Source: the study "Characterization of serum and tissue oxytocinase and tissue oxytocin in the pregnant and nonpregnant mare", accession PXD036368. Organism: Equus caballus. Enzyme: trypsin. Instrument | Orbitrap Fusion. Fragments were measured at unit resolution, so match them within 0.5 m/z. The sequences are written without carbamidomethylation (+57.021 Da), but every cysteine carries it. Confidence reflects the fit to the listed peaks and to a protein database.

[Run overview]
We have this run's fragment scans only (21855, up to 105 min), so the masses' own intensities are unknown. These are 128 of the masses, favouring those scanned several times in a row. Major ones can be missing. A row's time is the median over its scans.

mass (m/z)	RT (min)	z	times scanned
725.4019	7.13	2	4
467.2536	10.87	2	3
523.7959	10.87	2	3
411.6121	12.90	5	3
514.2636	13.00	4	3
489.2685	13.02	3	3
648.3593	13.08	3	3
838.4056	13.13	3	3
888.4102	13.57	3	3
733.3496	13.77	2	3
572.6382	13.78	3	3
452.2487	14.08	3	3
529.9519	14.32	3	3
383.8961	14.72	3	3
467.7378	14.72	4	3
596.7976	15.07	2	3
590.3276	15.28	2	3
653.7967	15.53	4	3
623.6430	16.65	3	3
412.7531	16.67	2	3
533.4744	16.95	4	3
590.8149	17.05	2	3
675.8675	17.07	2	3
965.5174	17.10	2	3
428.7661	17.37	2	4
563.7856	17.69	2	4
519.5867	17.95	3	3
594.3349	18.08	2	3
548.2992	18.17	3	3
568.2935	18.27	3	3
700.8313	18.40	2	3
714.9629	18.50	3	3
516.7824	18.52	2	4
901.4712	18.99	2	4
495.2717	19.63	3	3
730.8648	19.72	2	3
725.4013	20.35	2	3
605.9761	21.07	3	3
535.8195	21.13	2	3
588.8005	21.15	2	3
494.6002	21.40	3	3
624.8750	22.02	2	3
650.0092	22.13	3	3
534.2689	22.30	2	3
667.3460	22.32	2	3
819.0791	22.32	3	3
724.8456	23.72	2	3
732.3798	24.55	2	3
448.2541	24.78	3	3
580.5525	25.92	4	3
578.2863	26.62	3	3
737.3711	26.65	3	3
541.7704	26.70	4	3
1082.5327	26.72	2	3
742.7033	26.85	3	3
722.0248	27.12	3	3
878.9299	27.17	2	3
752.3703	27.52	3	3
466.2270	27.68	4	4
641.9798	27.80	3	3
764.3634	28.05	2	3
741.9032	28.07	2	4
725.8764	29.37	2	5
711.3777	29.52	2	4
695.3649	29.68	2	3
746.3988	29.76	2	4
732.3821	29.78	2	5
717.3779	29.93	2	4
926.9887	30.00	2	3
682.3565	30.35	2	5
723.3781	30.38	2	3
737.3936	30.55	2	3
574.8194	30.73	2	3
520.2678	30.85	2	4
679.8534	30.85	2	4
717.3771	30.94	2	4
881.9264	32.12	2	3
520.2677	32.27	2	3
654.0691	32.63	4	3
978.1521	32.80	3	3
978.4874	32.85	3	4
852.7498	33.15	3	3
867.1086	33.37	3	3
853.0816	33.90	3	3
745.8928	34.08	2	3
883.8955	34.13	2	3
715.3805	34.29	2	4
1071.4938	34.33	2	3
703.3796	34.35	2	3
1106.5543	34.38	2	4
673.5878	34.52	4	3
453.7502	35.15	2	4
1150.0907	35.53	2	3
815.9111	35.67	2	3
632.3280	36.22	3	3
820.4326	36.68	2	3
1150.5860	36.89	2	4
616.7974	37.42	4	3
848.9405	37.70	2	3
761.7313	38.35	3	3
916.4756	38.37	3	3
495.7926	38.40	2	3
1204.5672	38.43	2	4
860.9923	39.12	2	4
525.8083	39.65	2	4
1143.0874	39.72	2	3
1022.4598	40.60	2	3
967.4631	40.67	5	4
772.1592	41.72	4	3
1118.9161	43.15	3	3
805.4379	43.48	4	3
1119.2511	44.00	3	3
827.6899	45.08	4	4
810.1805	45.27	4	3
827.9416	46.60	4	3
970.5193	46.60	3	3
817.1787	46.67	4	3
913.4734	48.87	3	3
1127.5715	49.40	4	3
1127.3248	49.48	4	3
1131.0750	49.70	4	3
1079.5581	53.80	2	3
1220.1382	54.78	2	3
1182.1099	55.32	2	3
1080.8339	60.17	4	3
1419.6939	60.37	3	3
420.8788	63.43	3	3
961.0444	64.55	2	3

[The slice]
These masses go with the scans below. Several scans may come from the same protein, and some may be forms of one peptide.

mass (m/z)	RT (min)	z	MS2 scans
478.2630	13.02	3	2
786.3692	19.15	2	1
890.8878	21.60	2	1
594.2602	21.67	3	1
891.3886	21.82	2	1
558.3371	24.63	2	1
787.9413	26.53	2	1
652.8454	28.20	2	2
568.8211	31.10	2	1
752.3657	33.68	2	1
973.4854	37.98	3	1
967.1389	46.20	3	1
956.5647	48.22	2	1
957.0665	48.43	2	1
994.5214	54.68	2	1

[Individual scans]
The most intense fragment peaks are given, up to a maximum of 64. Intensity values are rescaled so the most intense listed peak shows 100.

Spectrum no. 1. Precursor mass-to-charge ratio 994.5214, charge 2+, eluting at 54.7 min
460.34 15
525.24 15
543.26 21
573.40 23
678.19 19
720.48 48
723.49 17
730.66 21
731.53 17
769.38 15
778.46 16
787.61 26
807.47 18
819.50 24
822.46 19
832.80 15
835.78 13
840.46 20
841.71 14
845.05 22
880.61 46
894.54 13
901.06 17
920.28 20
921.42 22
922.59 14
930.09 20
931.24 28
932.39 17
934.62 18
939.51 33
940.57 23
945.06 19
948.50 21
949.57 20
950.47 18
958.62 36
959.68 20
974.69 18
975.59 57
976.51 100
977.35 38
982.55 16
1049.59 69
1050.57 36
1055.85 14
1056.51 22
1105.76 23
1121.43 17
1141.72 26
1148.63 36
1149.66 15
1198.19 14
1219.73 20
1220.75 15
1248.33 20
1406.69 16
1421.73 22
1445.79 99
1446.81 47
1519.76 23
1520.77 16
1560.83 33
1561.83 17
Peak labels: 460.34 y4, 573.40 y5, 720.48 y6, 819.50 y7, 948.50 y8, 1049.59 y9, 1148.63 y10, 1219.73 y11, 1445.79 y13, 723.49 y13^2, 1560.83 y14, 845.05 y15^2, 880.61 y16^2, 930.09 y17^2, 543.26 b5, 769.38 b7, 840.46 b8, 939.51 b9, 525.24 b5-H2O, 822.46 b8-H2O, 921.42 b9-H2O, 922.59 b9-H2O isotope, 940.57 b9 isotope, 1050.57 y9 isotope, 1149.66 y10 isotope, 1220.75 y11 isotope, 1446.81 y13 isotope, 1561.83 y14 isotope
Candidate peptides:
#1 EVAQDPEAVTEVFLTALR, firm
Source protein: Estradiol 17-beta-dehydrogenase (HSD17B1, A0A5K1UDC8)

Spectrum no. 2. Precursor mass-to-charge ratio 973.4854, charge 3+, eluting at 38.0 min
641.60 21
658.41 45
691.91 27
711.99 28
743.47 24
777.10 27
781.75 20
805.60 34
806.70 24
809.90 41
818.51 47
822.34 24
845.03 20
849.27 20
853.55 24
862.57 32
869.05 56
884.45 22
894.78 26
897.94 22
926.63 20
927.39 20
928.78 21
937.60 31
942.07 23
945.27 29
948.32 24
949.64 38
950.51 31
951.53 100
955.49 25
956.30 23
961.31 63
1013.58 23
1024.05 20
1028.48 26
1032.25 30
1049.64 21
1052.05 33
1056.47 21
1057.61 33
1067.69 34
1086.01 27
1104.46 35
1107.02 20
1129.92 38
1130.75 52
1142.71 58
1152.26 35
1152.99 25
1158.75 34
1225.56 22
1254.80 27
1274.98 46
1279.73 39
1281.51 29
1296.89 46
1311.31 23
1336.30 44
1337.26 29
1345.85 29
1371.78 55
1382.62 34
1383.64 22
Peak labels: 658.41 y6, 805.60 y7, 862.57 y8, 949.64 y9, 1281.51 y12, 1382.62 y13, 691.91 y13^2, 822.34 y15^2, 884.45 b8, 1274.98 b11, 818.51 b14^2, 927.39 b16^2, 1028.48 b18^2, 1056.47 b19^2, 1158.75 b21^2, 1279.73 b23^2, 1336.30 b24^2, 1371.78 b25^2, 641.60 b6 or y12^2, 1383.64 y13 isotope
Candidate peptides:
#1 QVVSNLQDKYVFITGCDSGFGNQLAR selected as M+2, firm
Source protein: Retinol dehydrogenase 16 (LOC100061740, A0A9L0RZ54)

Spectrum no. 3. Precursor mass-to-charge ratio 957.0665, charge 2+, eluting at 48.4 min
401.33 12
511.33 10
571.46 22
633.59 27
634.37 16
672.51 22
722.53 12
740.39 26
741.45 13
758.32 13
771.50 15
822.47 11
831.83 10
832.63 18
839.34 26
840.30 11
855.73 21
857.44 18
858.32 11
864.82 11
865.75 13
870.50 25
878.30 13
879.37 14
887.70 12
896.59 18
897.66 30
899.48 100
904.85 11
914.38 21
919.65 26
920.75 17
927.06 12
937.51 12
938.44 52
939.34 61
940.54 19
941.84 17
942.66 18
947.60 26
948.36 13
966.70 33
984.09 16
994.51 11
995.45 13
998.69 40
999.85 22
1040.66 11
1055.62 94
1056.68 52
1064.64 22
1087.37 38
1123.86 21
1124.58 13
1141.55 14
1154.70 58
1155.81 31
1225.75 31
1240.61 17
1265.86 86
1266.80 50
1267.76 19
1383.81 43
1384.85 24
Peak labels: 401.33 y3, 571.46 y5, 672.51 y6, 771.50 y7, 998.69 y10, 1055.62 y11, 1154.70 y12, 1225.75 y13, 1383.81 y15, 758.32 b9, 857.44 b10, 914.38 b11, 1141.55 b14, 1240.61 b15, 511.33 b6-H2O, 740.39 b9-H2O, 947.60 p-H2O^2, 741.45 b9-H2O isotope, 858.32 b10 isotope, 999.85 y10 isotope, 1056.68 y11 isotope, 1155.81 y12 isotope, 1384.85 y15 isotope
Candidate peptides:
#1 ALGSSIGTAVGGGLVTGLILR selected as M+1, firm
Source protein: Ammonium transporter Rh type A (RHAG, F6T1H0)

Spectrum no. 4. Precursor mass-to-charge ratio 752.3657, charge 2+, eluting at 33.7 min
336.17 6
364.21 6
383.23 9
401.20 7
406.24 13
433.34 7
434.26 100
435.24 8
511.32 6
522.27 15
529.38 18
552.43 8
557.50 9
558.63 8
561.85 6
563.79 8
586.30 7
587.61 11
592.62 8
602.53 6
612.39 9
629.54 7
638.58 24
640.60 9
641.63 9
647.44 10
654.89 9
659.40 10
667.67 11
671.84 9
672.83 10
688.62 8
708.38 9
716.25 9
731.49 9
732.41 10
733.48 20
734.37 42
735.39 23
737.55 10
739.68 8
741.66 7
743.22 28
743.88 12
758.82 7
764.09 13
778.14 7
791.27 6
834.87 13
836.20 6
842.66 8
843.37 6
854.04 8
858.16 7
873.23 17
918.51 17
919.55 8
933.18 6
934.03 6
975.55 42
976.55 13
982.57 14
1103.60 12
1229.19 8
Peak labels: 522.27 y4, 708.38 y5, 918.51 y7, 975.55 y8, 1103.60 y9, 552.43 y9^2, 638.58 y11^2, 401.20 b4, 529.38 b5, 586.30 b6, 982.57 b9, 383.23 b4-H2O, 511.32 b5-H2O, 919.55 y7 isotope, 976.55 y8 isotope
Candidate peptides:
#1 DLTAQGPLWEM[Oxidation]AR, firm
Source protein: Estradiol 17-beta-dehydrogenase (HSD17B1, A0A5K1UDC8)

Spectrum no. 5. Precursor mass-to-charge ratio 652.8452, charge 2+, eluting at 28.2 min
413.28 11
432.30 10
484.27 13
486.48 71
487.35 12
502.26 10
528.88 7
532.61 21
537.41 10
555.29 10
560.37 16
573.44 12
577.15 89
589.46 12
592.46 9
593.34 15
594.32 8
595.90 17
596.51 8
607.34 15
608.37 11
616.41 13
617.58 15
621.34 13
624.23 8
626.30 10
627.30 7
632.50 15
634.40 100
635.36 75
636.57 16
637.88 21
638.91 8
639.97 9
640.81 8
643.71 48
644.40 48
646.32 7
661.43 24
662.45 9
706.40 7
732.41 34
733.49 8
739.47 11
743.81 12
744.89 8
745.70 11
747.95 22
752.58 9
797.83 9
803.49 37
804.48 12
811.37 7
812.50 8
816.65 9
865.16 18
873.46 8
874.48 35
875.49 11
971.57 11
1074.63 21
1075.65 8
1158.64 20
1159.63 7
Peak labels: 432.30 y3, 560.37 y4, 661.43 y5, 732.41 y6, 803.49 y7, 874.48 y8, 1074.63 y10, 502.26 b5, 573.44 b6, 873.46 b9, 1158.64 b11, 528.88 y10-H2O^2, 413.28 b4-H2O, 484.27 b5-H2O, 555.29 b6-H2O, 626.30 b7-H2O, 616.41 a7, 643.71 p-H2O^2, 662.45 y5 isotope, 733.49 y6 isotope, 804.48 y7 isotope, 875.49 y8 isotope, 1075.65 y10 isotope, 1159.63 b11 isotope
Candidate peptides:
#1 TESIAAATQWVK, firm
Source protein: Retinol dehydrogenase 16 (LOC100061740, A0A9L0RZ54)

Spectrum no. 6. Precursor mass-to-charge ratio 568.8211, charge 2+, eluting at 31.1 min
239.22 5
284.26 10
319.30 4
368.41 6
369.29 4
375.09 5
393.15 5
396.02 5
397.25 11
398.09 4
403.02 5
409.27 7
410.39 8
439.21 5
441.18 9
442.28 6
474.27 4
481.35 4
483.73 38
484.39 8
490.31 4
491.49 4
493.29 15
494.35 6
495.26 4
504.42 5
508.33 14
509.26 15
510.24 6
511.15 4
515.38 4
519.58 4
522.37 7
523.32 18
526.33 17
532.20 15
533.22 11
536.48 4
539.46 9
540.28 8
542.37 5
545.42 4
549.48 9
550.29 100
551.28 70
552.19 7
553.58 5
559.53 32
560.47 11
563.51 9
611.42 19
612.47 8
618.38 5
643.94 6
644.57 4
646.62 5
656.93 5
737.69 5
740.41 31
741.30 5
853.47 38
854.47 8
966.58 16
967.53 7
Peak labels: 611.42 y5, 740.41 y6, 853.47 y7, 966.58 y8, 483.73 y8^2, 284.26 b3, 397.25 b4, 526.33 b5, 508.33 b5-H2O, 559.53 p-H2O^2, 398.09 b4 isotope, 612.47 y5 isotope, 741.30 y6 isotope, 854.47 y7 isotope, 967.53 y8 isotope
Candidate peptides:
#1 VAIIEPGYFK, firm
Source protein: Retinol dehydrogenase 16 (LOC100061740, A0A9L0RZ54)

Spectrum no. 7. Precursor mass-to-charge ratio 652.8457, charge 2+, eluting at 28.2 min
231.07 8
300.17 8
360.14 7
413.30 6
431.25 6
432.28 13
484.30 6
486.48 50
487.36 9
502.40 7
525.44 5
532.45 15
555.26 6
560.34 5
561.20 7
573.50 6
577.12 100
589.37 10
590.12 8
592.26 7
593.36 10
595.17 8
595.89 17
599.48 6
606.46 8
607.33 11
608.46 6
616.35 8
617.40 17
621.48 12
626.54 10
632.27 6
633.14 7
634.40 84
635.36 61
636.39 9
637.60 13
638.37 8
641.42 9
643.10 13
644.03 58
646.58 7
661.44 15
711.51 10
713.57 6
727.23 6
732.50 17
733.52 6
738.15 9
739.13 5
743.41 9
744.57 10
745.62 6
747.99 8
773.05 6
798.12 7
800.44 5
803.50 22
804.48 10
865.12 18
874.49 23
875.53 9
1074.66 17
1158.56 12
The same precursor as scan 5 and at about the same time. The peaks in common include scan 5's b11, y3, y4, y5, y6, y7, y8 and y10.
Peak labels: 432.28 y3, 560.34 y4, 661.44 y5, 732.50 y6, 803.50 y7, 874.49 y8, 1074.66 y10, 231.07 b2, 431.25 b4, 502.40 b5, 1158.56 b11, 593.36 y11-H2O^2, 300.17 b3-H2O, 413.30 b4-H2O, 484.30 b5-H2O, 555.26 b6-H2O, 616.35 a7, 644.03 p-H2O^2, 733.52 y6 isotope, 804.48 y7 isotope, 875.53 y8 isotope
Candidate peptides:
#1 TESIAAATQWVK, firm
Source protein: Retinol dehydrogenase 16 (LOC100061740, A0A9L0RZ54)

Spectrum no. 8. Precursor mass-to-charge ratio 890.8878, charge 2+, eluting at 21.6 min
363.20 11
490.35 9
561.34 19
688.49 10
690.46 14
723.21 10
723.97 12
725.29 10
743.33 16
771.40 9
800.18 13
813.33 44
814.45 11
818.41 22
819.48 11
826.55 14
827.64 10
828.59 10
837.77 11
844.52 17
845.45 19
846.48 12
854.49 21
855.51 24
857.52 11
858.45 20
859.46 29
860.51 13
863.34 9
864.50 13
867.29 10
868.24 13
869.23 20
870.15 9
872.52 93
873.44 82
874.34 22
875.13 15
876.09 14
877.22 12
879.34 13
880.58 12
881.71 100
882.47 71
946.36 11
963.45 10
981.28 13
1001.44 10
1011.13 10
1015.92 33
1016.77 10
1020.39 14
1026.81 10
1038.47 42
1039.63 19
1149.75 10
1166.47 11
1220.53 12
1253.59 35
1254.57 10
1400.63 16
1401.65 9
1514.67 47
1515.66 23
Peak labels: 490.35 y3, 561.34 y4, 690.46 y5, 818.41 y6, 1038.47 y8, 1166.47 y9, 1253.59 y10, 1400.63 y11, 1514.67 y12, 743.33 b6, 963.45 b8, 1220.53 b10, 813.33 y13-H2O^2, 363.20 b3-H2O, 725.29 b6-H2O, 946.36 b8-NH3, 881.71 p-H2O^2, 819.48 y6 isotope, 1039.63 y8 isotope, 1254.57 y10 isotope, 1401.65 y11 isotope, 1515.66 y12 isotope
Candidate peptides:
#1 HENFSQGYQEAWER, firm
Source protein: Retinol dehydrogenase 16 (LOC100061740, A0A9L0RZ54)

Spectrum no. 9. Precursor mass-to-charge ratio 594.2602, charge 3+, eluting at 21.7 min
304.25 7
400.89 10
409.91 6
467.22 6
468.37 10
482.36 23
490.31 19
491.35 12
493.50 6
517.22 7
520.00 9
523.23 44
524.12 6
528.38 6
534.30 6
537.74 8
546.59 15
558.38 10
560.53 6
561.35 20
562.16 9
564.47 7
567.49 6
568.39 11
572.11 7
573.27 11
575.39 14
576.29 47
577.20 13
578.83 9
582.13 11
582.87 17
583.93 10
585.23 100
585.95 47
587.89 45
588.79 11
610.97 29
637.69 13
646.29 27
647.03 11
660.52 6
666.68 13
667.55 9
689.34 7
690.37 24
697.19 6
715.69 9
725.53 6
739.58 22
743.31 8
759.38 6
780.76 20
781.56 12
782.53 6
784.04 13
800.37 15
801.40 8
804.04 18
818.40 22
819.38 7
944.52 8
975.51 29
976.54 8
Same neutral mass as scan 8, in a different charge state and at about the same time. Shared peaks include scan 8's b6, y3, y4, y5 and y6.
Peak labels: 304.25 y2, 490.31 y3, 561.35 y4, 690.37 y5, 818.40 y6, 409.91 y6^2, 520.00 y8^2, 528.38 b4, 743.31 b6, 800.37 b7, 400.89 b7^2, 546.59 b9^2, 610.97 b10^2, 646.29 b11^2, 739.58 b12^2, 804.04 b13^2, 482.36 b8^2 or y7-H2O^2, 562.16 y4 isotope, 819.38 y6 isotope
Candidate peptides:
#1 HENFSQGYQEAWER, firm
Source protein: Retinol dehydrogenase 16 (LOC100061740, A0A9L0RZ54)

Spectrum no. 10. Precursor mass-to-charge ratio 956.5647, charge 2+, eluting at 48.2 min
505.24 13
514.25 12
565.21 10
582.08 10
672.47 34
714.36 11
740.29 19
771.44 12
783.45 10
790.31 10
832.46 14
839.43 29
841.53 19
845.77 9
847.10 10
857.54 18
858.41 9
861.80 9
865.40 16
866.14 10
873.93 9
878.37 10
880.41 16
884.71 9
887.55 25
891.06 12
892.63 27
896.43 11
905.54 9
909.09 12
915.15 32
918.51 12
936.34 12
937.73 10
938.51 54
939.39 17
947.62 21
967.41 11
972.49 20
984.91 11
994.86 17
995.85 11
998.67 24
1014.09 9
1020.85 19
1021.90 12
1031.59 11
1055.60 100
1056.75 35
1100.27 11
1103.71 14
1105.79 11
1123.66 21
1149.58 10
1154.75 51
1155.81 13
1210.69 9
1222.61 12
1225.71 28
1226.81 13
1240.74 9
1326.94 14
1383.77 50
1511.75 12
Peak labels: 514.25 y4, 672.47 y6, 771.44 y7, 884.71 y8, 998.67 y10, 1055.60 y11, 1154.75 y12, 1225.71 y13, 1326.94 y14, 1383.77 y15, 857.54 b10, 1240.74 b15, 1511.75 b18, 839.43 b10-H2O, 896.43 b11-H2O, 1123.66 b14-H2O, 1222.61 b15-H2O, 740.29 b9-H2O or y16-H2O^2, 947.62 p-H2O^2, 858.41 b10 isotope, 1056.75 y11 isotope, 1155.81 y12 isotope, 1226.81 y13 isotope
Candidate peptides:
#1 ALGSSIGTAVGGGLVTGLILR, firm
Source protein: Ammonium transporter Rh type A (RHAG, F6T1H0)

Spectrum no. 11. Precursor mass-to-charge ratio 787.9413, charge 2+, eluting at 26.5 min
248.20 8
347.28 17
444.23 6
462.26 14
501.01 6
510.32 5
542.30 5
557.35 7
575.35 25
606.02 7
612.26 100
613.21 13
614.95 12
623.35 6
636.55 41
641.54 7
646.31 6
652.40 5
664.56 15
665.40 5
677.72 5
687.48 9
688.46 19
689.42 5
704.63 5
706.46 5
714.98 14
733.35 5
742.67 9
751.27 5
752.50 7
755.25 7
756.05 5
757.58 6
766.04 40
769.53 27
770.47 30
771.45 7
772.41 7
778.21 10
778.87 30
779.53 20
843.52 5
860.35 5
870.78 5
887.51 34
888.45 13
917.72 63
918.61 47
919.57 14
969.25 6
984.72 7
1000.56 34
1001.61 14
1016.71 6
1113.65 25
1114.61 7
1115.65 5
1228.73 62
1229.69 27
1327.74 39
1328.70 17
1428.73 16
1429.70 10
Peak labels: 248.20 y2, 347.28 y3, 462.26 y4, 575.35 y5, 688.46 y6, 1016.71 y9, 636.55 y11^2, 687.48 b6, 887.51 b8, 1000.56 b9, 1113.65 b10, 1228.73 b11, 614.95 b11^2, 1327.74 b12, 664.56 b12^2, 1428.73 b13, 714.98 b13^2, 769.53 y7-H2O, 542.30 b5-NH3, 770.47 y7-NH3 or b7-H2O, 778.87 p-H2O^2, 689.42 y6 isotope, 888.45 b8 isotope, 1001.61 b9 isotope, 1114.61 b10 isotope, 1229.69 b11 isotope, 1328.70 b12 isotope, 1429.70 b13 isotope
Candidate peptides:
#1 TSDRVQTVILDVTK, firm
Source protein: Retinol dehydrogenase 16 (LOC100061740, A0A9L0RZ54)

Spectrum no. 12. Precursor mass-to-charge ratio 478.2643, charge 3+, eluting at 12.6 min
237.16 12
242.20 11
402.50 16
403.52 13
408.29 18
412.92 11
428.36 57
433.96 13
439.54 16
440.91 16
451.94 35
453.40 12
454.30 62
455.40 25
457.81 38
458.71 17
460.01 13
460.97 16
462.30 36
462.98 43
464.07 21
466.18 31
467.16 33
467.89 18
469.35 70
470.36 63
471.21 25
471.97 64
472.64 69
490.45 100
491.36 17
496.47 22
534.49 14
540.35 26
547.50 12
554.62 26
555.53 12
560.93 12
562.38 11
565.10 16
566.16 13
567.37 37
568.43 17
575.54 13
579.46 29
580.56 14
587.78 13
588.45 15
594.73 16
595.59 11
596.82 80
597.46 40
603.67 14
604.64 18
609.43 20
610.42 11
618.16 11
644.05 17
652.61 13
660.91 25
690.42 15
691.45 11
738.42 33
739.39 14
Peak labels: 496.47 y4, 609.43 y5, 738.42 y6, 433.96 y7^2, 490.45 y8^2, 603.67 y10^2, 454.30 b4, 567.37 b5, 412.92 b7^2, 469.35 b8^2, 579.46 b10^2, 644.05 b11^2, 472.64 p-H2O^3, 455.40 b4 isotope, 568.43 b5 isotope, 739.39 y6 isotope
Candidate peptides:
#1 ARPEIKEIYGEK, firm
Source protein: Retinol dehydrogenase 16 (LOC100061740, A0A9L0RZ54)

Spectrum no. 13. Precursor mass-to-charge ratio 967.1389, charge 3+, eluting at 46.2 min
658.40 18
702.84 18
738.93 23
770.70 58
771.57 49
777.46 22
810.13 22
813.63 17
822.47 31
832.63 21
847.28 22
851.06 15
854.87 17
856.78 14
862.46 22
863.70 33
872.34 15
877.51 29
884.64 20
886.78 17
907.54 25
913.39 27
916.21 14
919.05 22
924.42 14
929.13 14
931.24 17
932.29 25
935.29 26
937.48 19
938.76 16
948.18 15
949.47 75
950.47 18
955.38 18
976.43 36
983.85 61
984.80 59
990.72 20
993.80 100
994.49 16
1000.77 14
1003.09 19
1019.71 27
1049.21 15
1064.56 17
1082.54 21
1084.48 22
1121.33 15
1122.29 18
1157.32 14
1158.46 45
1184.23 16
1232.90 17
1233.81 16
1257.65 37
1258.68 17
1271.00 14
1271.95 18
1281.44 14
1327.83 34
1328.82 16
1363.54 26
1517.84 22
Peak labels: 658.40 y6, 862.46 y8, 949.47 y9, 1064.56 y10, 1281.44 y12, 1158.46 b10, 1257.65 b11, 702.84 b12^2, 1517.84 b13, 810.13 b14^2, 976.43 b17^2, 1019.71 b18^2, 1271.00 b23^2, 1327.83 b24^2, 1363.54 b25^2, 950.47 y9 isotope, 1258.68 b11 isotope
Candidate peptides:
#1 [Gln->pyro-Glu]-QVVSNLQDKYVFITGCDSGFGNQLAR, good
Source protein: Retinol dehydrogenase 16 (LOC100061740, A0A9L0RZ54)

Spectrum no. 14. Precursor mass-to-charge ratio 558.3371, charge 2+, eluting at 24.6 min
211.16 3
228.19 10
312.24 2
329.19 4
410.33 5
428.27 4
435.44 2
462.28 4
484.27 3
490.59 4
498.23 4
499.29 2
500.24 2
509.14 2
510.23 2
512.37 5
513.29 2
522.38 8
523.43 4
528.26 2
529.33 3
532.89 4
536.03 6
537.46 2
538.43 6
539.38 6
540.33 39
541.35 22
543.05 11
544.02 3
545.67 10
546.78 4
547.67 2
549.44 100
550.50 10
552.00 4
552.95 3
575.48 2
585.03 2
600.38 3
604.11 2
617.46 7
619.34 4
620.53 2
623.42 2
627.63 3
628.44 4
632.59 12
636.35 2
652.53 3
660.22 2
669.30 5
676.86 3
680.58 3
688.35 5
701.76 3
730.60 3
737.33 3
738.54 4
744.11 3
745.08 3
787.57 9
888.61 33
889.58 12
Against scan 11, the neutral mass is about 459.21 Da lighter. The peaks in common include that scan's y4. Moved by the same mass: that scan's b6 to 228.19 (b2 here), b8 to 428.27 (b4 here).
Peak labels: 462.28 y4, 787.57 y7, 888.61 y8, 228.19 b2, 329.19 b3, 428.27 b4, 211.16 b2-NH3, 312.24 b3-NH3, 410.33 b4-H2O, 636.35 b6-H2O, 549.44 p-H2O^2, 889.58 y8 isotope
Candidate peptides:
#1 VQTVILDVTK, firm
Source protein: Retinol dehydrogenase 16 (LOC100061740, A0A9L0RZ54)

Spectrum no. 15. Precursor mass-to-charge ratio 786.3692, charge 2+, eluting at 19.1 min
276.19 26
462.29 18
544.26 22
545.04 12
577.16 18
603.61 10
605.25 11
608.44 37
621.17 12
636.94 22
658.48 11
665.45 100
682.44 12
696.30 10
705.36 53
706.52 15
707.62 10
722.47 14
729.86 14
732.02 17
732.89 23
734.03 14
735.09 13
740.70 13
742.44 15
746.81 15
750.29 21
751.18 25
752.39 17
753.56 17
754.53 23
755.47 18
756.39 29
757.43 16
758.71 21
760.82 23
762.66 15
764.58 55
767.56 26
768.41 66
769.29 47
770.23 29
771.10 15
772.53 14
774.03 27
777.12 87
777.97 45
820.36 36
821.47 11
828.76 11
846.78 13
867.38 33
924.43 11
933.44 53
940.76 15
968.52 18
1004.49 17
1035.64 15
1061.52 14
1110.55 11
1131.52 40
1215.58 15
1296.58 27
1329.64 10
Peak labels: 276.19 y2, 462.29 y4, 577.16 y5, 705.36 y7, 820.36 y8, 933.44 y9, 1004.49 y10, 1061.52 y11, 1215.58 y13, 608.44 y13^2, 636.94 y14^2, 1329.64 y15, 665.45 y15^2, 729.86 y16^2, 867.38 b10, 924.43 b11, 1110.55 b13, 1296.58 b15, 777.12 p-H2O^2, 706.52 y7 isotope, 821.47 y8 isotope
Candidate peptides:
#1 LEGGPGGALDGADADTR, firm
Source protein: Estradiol 17-beta-dehydrogenase (HSD17B1, A0A5K1UDC8)

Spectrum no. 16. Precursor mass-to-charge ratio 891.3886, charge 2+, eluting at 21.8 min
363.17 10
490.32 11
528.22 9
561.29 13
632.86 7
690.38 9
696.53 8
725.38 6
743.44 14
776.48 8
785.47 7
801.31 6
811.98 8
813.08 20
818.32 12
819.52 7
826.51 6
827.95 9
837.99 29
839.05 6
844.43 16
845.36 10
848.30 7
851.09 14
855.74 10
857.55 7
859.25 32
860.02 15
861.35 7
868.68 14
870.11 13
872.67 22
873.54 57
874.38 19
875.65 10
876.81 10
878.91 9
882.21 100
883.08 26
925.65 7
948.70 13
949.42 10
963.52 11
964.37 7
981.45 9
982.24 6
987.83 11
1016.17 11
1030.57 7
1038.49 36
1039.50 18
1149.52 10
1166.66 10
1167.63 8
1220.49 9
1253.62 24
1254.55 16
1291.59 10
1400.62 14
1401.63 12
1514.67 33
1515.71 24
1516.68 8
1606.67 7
Peak labels: 490.32 y3, 561.29 y4, 690.38 y5, 818.32 y6, 981.45 y7, 1038.49 y8, 1166.66 y9, 1253.62 y10, 1400.62 y11, 1514.67 y12, 528.22 b4, 743.44 b6, 1220.49 b10, 1291.59 b11, 1606.67 b13, 801.31 y6-NH3, 1149.52 y9-NH3, 363.17 b3-H2O, 725.38 b6-H2O, 963.52 b8 or y7-H2O, 882.21 p-H2O^2, 1039.50 y8 isotope, 1167.63 y9 isotope, 1254.55 y10 isotope, 1401.63 y11 isotope, 1515.71 y12 isotope
Candidate peptides:
#1 HENFSQGYQEAWER selected as M+1, firm
Source protein: Retinol dehydrogenase 16 (LOC100061740, A0A9L0RZ54)

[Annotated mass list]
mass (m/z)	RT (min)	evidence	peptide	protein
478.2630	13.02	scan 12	ARPEIKEIYGEK	Retinol dehydrogenase 16 (A0A9L0RZ54)
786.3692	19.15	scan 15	LEGGPGGALDGADADTR	HSD17B1
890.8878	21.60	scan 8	HENFSQGYQEAWER	Retinol dehydrogenase 16 (A0A9L0RZ54)
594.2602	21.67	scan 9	HENFSQGYQEAWER	Retinol dehydrogenase 16 (A0A9L0RZ54)
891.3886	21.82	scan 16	HENFSQGYQEAWER selected as M+1	Retinol dehydrogenase 16 (A0A9L0RZ54)
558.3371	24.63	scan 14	VQTVILDVTK	Retinol dehydrogenase 16 (A0A9L0RZ54)
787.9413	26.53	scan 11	TSDRVQTVILDVTK	Retinol dehydrogenase 16 (A0A9L0RZ54)
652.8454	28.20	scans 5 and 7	TESIAAATQWVK	Retinol dehydrogenase 16 (A0A9L0RZ54)
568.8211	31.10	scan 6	VAIIEPGYFK	Retinol dehydrogenase 16 (A0A9L0RZ54)
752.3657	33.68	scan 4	DLTAQGPLWEM[Oxidation]AR	HSD17B1
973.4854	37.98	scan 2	QVVSNLQDKYVFITGCDSGFGNQLAR selected as M+2	Retinol dehydrogenase 16 (A0A9L0RZ54)
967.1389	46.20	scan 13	[Gln->pyro-Glu]-QVVSNLQDKYVFITGCDSGFGNQLAR	Retinol dehydrogenase 16 (A0A9L0RZ54)
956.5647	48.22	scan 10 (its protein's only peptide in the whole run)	ALGSSIGTAVGGGLVTGLILR	RHAG (rests on one peptide)
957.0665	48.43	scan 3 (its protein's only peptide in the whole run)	ALGSSIGTAVGGGLVTGLILR selected as M+1	RHAG (rests on one peptide)
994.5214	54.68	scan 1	EVAQDPEAVTEVFLTALR	HSD17B1

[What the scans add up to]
- Scans 1, 4 and 15: 3 peptides of Estradiol 17-beta-dehydrogenase (HSD17B1, A0A5K1UDC8). These scans cover residues 39-51, 197-213 and 229-246 of its 318 residues.
- Scans 2, 5, 6, 7, 8, 9, 11, 12, 13, 14 and 16: 7 peptides of Retinol dehydrogenase 16 (LOC100061740, A0A9L0RZ54). These scans cover residues 22-47, 73-98, 201-210 and 216-241 of its 317 residues.